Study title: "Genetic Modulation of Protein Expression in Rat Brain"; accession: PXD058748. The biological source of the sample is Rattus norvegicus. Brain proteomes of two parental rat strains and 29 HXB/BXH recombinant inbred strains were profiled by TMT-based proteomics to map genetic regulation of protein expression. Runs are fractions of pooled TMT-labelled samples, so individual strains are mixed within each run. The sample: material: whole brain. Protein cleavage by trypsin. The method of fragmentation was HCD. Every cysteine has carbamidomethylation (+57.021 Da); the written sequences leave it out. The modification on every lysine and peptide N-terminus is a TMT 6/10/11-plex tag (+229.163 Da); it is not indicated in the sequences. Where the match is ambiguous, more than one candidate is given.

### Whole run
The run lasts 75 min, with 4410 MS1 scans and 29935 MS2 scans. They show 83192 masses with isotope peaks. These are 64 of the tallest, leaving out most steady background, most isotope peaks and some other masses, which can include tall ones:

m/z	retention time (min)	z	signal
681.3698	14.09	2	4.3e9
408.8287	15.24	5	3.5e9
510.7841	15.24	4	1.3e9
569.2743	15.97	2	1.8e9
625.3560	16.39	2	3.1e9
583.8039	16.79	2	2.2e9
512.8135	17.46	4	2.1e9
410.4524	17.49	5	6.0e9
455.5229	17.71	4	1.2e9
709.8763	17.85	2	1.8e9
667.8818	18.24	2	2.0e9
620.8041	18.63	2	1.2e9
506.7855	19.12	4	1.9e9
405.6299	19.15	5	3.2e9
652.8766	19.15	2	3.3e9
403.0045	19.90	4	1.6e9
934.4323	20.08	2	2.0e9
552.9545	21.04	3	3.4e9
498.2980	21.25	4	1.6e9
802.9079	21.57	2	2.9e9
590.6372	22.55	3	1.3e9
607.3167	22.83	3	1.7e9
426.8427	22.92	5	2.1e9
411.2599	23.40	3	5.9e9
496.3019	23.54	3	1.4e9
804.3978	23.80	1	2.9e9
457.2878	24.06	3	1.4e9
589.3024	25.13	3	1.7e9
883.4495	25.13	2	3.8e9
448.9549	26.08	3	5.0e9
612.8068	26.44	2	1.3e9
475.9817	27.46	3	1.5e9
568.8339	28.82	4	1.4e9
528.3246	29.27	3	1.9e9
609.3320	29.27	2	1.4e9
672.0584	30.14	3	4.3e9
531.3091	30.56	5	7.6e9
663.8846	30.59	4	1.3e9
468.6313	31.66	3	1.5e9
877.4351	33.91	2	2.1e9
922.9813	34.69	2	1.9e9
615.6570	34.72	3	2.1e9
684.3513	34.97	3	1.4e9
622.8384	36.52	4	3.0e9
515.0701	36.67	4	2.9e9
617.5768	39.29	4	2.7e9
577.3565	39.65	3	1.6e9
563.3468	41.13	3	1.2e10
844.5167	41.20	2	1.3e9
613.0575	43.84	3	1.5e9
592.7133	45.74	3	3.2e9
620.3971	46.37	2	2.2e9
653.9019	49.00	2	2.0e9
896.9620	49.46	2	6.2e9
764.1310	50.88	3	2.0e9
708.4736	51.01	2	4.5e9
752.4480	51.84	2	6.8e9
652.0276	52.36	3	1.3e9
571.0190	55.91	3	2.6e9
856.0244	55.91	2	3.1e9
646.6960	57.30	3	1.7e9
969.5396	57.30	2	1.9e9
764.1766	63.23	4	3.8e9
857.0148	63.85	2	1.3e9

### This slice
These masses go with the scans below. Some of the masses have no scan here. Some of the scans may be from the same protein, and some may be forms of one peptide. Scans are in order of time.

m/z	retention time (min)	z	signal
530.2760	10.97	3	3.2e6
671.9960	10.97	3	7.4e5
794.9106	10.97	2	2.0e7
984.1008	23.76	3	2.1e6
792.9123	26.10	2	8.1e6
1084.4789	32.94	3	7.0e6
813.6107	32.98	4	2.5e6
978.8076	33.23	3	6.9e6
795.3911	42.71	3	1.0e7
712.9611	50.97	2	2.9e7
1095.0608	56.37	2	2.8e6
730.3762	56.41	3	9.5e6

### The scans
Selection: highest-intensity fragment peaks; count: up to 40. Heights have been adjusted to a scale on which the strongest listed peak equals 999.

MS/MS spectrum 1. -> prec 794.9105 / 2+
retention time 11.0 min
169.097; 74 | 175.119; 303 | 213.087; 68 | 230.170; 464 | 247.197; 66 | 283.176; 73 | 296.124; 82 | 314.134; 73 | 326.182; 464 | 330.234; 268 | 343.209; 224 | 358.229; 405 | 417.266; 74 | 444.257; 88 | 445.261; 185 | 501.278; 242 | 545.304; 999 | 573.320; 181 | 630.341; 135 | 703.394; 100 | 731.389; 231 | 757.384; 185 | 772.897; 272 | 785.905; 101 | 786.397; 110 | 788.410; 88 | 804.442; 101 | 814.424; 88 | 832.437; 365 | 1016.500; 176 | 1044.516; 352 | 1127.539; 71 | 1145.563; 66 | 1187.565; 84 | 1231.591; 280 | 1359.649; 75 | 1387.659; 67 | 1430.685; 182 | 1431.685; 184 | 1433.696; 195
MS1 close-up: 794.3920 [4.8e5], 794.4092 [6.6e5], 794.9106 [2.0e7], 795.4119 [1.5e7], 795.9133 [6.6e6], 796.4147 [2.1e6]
Rank 1: QSQGTTPDTTPAR
Conf.: confident, 99%
Protein: Ankyrin 2 (Ank2, A0A0G2KAS9)
Interpreted peaks: 169.097 -> int(PA) | 175.119 -> y1 | 213.087 -> int(PD) | 230.170 -> tag ion | 296.124 -> int(TPD-H2O) | 314.134 -> int(TPD) | 326.182 -> y3-NH3 | 330.234 -> a1 | 343.209 -> y3 | 358.229 -> b1 | 417.266 -> a2 | 444.257 -> y4 | 445.261 -> b2 | 545.304 -> y5 | 573.320 -> b3 | 630.341 -> b4 | 703.394 -> a5 | 731.389 -> b5 | 757.384 -> y7 | 785.905 -> precursor-H2O++ | 786.397 -> precursor-NH3++ | 804.442 -> a6 | 814.424 -> b6-H2O | 832.437 -> b6 | 1016.500 -> y10 | 1044.516 -> b8 | 1145.563 -> b9 | 1231.591 -> y12

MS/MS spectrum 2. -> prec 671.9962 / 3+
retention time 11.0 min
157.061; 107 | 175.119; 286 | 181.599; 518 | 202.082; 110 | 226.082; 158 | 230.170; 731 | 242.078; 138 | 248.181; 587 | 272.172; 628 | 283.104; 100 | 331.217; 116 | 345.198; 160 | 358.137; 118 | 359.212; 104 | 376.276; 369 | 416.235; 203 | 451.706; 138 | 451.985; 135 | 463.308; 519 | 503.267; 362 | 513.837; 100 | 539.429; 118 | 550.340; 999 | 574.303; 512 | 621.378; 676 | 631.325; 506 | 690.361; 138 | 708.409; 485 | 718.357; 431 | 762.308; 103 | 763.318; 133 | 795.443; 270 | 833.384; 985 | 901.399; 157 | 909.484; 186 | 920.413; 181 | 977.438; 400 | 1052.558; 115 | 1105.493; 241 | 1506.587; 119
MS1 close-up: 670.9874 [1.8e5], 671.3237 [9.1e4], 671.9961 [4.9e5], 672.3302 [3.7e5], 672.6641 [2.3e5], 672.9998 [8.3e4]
Rank 1: EGSAGSDSGQNSSASSK
Conf.: confident, 99%
Protein: Intraflagellar transport 88 (Ift88, A0A096MK92)
Interpreted peaks: 202.082 -> int(NS) | 230.170 -> tag ion | 331.217 -> a1 | 359.212 -> b1 | 376.276 -> y1 | 416.235 -> b2 | 463.308 -> y2 | 503.267 -> b3 | 550.340 -> y3 | 574.303 -> b4 | 621.378 -> y4 | 631.325 -> b5 | 690.361 -> a6 | 708.409 -> y5 | 718.357 -> b6 | 795.443 -> y6 | 833.384 -> b7 | 909.484 -> y7 | 920.413 -> b8 | 977.438 -> b9 | 1105.493 -> b10

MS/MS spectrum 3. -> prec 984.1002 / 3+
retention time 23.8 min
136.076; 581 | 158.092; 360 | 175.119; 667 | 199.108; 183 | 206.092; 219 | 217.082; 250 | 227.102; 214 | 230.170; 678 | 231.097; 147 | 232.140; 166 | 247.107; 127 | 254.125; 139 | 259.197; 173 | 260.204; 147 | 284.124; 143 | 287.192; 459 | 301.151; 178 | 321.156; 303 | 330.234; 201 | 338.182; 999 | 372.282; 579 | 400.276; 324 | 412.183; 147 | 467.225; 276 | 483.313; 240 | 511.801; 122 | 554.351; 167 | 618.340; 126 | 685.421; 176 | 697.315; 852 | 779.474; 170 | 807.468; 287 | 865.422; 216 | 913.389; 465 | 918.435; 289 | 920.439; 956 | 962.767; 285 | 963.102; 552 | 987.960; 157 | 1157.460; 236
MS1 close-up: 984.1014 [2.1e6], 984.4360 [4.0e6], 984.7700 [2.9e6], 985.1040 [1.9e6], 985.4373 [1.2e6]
Rank 1: GLM(+15.99)AGGRPEGQYSEDEDTDTEEYR
Conf.: fairly confident, 90%
Protein: Chaperone Ric-8A (Ric8a, Q80ZG1)
Interpreted peaks: 136.076 -> imm(Y) | 158.092 -> y1-NH3 | 175.119 -> y1 | 199.108 -> int(PE-CO) | 217.082 -> int(SE) | 227.102 -> int(PE) | 230.170 -> tag ion | 231.097 -> int(TE) | 259.197 -> a1 | 284.124 -> int(PEG) | 287.192 -> b1 | 321.156 -> y2-NH3 | 338.182 -> y2 | 372.282 -> a2 | 400.276 -> b2 | 412.183 -> int(PEGQ) | 467.225 -> y3 | 483.313 -> b3-CH4SO | 554.351 -> b4-CH4SO | 697.315 -> y5 | 913.389 -> y7 | 962.767 -> precursor-CH4SO+++ | 963.102 -> precursor-CH4SO+++ iso1 | 1157.460 -> y9

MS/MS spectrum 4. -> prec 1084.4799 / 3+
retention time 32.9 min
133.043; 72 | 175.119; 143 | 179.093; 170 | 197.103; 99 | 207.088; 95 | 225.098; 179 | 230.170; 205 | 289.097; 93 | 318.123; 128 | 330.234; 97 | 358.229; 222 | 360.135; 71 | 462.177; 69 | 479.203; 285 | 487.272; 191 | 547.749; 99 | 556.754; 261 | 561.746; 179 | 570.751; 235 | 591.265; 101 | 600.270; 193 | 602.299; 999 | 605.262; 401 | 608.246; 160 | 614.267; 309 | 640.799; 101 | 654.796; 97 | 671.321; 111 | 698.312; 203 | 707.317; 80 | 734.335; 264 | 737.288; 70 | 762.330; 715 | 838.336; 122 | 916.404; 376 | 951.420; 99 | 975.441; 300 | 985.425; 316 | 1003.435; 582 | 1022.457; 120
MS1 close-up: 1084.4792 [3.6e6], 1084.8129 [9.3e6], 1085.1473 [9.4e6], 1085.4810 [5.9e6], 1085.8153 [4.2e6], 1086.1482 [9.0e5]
Rank 1: QEDCPGSHSVSLANETCQALTEEGSCR
Conf.: confident, 99%
Protein: Ankyrin 2 (Ank2, A0A0G2KAS9)
Interpreted peaks: 133.043 -> imm(C(cam)) | 175.119 -> y1 | 197.103 -> int(SH-CO) | 207.088 -> int(SH-H2O) | 225.098 -> int(SH) | 230.170 -> tag ion | 289.097 -> int(CQ) | 318.123 -> y2-NH3 | 330.234 -> a1 | 358.229 -> b1 | 360.135 -> int(CQA) | 462.177 -> y4-NH3 | 479.203 -> y4 | 487.272 -> b2 | 561.746 -> b8-H2O++ | 570.751 -> b8++ | 602.299 -> b3 | 605.262 -> b9-H2O++ | 608.246 -> y5 | 614.267 -> b9++ | 654.796 -> b10-H2O++ | 698.312 -> b11-H2O++ | 707.317 -> b11++ | 734.335 -> a4 | 737.288 -> y6 | 762.330 -> b4 | 838.336 -> y7 | 916.404 -> b6 | 951.420 -> y8 | 975.441 -> a7 | 985.425 -> b7-H2O | 1003.435 -> b7 | 1022.457 -> y9

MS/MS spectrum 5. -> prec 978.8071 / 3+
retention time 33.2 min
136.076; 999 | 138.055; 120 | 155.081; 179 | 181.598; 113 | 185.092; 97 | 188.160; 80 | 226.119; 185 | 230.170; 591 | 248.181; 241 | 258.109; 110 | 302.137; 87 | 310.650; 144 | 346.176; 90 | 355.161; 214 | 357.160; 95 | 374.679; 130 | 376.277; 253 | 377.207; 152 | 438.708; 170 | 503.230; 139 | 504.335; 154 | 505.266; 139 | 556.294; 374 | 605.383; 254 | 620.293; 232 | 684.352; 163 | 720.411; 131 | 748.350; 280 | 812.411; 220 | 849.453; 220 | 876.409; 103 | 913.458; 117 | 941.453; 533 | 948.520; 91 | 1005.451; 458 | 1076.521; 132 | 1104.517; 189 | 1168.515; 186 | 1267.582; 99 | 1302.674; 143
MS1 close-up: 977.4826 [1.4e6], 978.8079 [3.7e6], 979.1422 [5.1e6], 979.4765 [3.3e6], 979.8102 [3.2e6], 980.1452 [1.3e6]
Rank 1: M(+15.99)QDQQEYYVTTPGAEVEDTQK
Conf.: confident, 98%
Protein: Ankyrin 2 (Ank2, A0A0G2KAS9)
Interpreted peaks: 136.076 -> imm(Y) | 155.081 -> int(PG) | 226.119 -> int(PGA) | 230.170 -> tag ion | 258.109 -> int(QE) | 355.161 -> int(PGAE) | 376.277 -> y1 | 377.207 -> b1 | 504.335 -> y2 | 505.266 -> b2 | 556.294 -> b3-CH4SO | 605.383 -> y3 | 620.293 -> b3 | 684.352 -> b4-CH4SO | 720.411 -> y4 | 748.350 -> b4 | 812.411 -> b5-CH4SO | 849.453 -> y5 | 876.409 -> b5 | 941.453 -> b6-CH4SO | 948.520 -> y6 | 1005.451 -> b6 | 1104.517 -> b7-CH4SO | 1168.515 -> b7 | 1267.582 -> b8-CH4SO | 1302.674 -> y10

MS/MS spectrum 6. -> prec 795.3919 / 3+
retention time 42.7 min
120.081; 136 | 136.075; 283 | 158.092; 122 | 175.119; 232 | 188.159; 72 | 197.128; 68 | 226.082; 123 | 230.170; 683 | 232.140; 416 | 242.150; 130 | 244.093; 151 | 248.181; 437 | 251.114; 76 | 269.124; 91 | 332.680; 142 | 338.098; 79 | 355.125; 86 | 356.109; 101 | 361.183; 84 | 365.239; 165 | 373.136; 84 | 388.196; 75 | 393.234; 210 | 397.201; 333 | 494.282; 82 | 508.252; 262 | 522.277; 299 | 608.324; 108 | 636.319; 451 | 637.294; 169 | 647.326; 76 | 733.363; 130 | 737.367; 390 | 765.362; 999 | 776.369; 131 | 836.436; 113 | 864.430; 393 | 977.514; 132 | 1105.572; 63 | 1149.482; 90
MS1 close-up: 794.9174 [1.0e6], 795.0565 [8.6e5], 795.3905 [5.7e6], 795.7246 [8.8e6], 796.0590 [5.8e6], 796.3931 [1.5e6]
Rank 1: YENEVLQLEEDERFEGR
Conf.: confident, 99%
Protein: Sodium channel regulatory subunit beta-1 (Scn1b, Q00954)
Interpreted peaks: 120.081 -> imm(F) | 136.075 -> imm(Y) | 158.092 -> y1-NH3 | 175.119 -> y1 | 226.082 -> int(EN-H2O) | 230.170 -> tag ion | 232.140 -> y2 | 242.150 -> int(LQ) | 244.093 -> int(EN) | 332.680 -> y5++ | 355.125 -> int(ENE-H2O) | 361.183 -> y3 | 365.239 -> a1 | 373.136 -> int(ENE) | 388.196 -> y6-H2O++ | 393.234 -> b1 | 397.201 -> y6++ | 494.282 -> a2 | 508.252 -> y4 | 522.277 -> b2 | 608.324 -> a3 | 636.319 -> b3 | 647.326 -> y5-NH3 | 737.367 -> a4 | 765.362 -> b4 | 776.369 -> y6-NH3 | 836.436 -> a5 | 864.430 -> b5 | 977.514 -> b6 | 1105.572 -> b7 | 1149.482 -> y9-NH3

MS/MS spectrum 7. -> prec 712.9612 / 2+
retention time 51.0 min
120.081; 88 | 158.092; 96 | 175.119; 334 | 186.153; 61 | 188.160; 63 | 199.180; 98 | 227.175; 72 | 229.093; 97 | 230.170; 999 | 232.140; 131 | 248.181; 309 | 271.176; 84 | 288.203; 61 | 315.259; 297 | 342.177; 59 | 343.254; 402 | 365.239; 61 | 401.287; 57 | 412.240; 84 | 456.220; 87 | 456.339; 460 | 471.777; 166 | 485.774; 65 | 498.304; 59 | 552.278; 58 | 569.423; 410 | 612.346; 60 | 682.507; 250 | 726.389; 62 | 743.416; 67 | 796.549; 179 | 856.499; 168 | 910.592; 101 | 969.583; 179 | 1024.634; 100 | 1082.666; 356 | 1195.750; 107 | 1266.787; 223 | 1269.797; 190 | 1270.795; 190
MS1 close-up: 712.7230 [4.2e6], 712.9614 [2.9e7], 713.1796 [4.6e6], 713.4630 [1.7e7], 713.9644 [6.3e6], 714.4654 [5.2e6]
Rank 1: ILILNNNLLR
Conf.: confident, 99%
Protein: SLIT and NTRK-like family, member 1 (Slitrk1, D3Z8D8)
Interpreted peaks: 158.092 -> y1-NH3 | 175.119 -> y1 | 199.180 -> int(LI-CO) | 227.175 -> int(LI) | 229.093 -> int(NN) | 230.170 -> tag ion | 271.176 -> y2-NH3 | 288.203 -> y2 | 315.259 -> a1 | 342.177 -> int(LNN) | 343.254 -> b1 | 401.287 -> y3 | 456.220 -> int(LNNN) | 456.339 -> b2 | 498.304 -> y4-NH3 | 569.423 -> b3 | 612.346 -> y5-NH3 | 682.507 -> b4 | 726.389 -> y6-NH3 | 743.416 -> y6 | 796.549 -> b5 | 856.499 -> y7 | 910.592 -> b6 | 969.583 -> y8 | 1024.634 -> b7 | 1082.666 -> y9

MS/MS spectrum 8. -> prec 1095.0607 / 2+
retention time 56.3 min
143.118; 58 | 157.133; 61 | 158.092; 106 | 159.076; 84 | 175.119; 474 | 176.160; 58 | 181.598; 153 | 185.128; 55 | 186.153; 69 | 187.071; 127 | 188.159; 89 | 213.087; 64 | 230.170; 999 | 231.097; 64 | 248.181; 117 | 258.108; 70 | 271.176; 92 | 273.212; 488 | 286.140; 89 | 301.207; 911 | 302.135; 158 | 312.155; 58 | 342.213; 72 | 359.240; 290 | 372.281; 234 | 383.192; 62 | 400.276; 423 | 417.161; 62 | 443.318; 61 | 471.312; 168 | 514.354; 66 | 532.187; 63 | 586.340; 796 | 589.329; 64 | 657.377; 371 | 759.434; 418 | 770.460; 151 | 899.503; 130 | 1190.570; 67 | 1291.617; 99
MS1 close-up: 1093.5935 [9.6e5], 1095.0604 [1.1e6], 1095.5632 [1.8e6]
Rank 1: AVADALETGEEDAVTEALR
Conf.: confident, 99%
Protein: Chaperone Ric-8A (Ric8a, Q80ZG1)
Interpreted peaks: 157.133 -> int(AL-CO) | 158.092 -> y1-NH3 | 159.076 -> int(TG) | 175.119 -> y1 | 185.128 -> int(AL) | 187.071 -> int(AD) | 213.087 -> int(ET-H2O) | 230.170 -> tag ion | 231.097 -> int(ET) | 258.108 -> int(ADA) | 271.176 -> y2-NH3 | 273.212 -> a1 | 286.140 -> int(VAD) | 301.207 -> b1 | 302.135 -> int(TEA) | 342.213 -> y3-NH3 | 359.240 -> y3 | 372.281 -> a2 | 400.276 -> b2 | 417.161 -> int(ETGE) | 443.318 -> a3 | 471.312 -> b3 | 586.340 -> b4 | 589.329 -> y5 | 657.377 -> b5 | 759.434 -> y7 | 770.460 -> b6 | 899.503 -> b7

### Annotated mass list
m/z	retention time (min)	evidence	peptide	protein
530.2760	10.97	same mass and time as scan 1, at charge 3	QSQGTTPDTTPAR	Ank2
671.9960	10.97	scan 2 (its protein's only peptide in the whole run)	EGSAGSDSGQNSSASSK	Ift88 (rests on one peptide)
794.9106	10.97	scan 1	QSQGTTPDTTPAR	Ank2
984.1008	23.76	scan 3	GLM(+15.99)AGGRPEGQYSEDEDTDTEEYR	Ric8a
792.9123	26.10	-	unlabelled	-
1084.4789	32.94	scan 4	QEDCPGSHSVSLANETCQALTEEGSCR	Ank2
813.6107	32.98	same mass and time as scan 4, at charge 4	QEDCPGSHSVSLANETCQALTEEGSCR	Ank2
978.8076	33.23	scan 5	M(+15.99)QDQQEYYVTTPGAEVEDTQK	Ank2
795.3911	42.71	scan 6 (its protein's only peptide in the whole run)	YENEVLQLEEDERFEGR	Scn1b (rests on one peptide)
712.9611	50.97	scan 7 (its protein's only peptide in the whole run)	ILILNNNLLR	Slitrk1 (rests on one peptide)
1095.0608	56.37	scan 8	AVADALETGEEDAVTEALR	Ric8a
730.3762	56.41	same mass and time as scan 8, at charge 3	AVADALETGEEDAVTEALR	Ric8a

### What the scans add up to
- Scans 1, 4 and 5: 3 peptides of Ankyrin 2 (Ank2, A0A0G2KAS9). These scans cover residues 2336-2362, 3085-3097 and 3762-3782 of its 4013 residues.
- Scans 3 and 8: 2 peptides of Chaperone Ric-8A (Ric8a, Q80ZG1). These scans cover residues 5-23 and 423-446 of its 530 residues.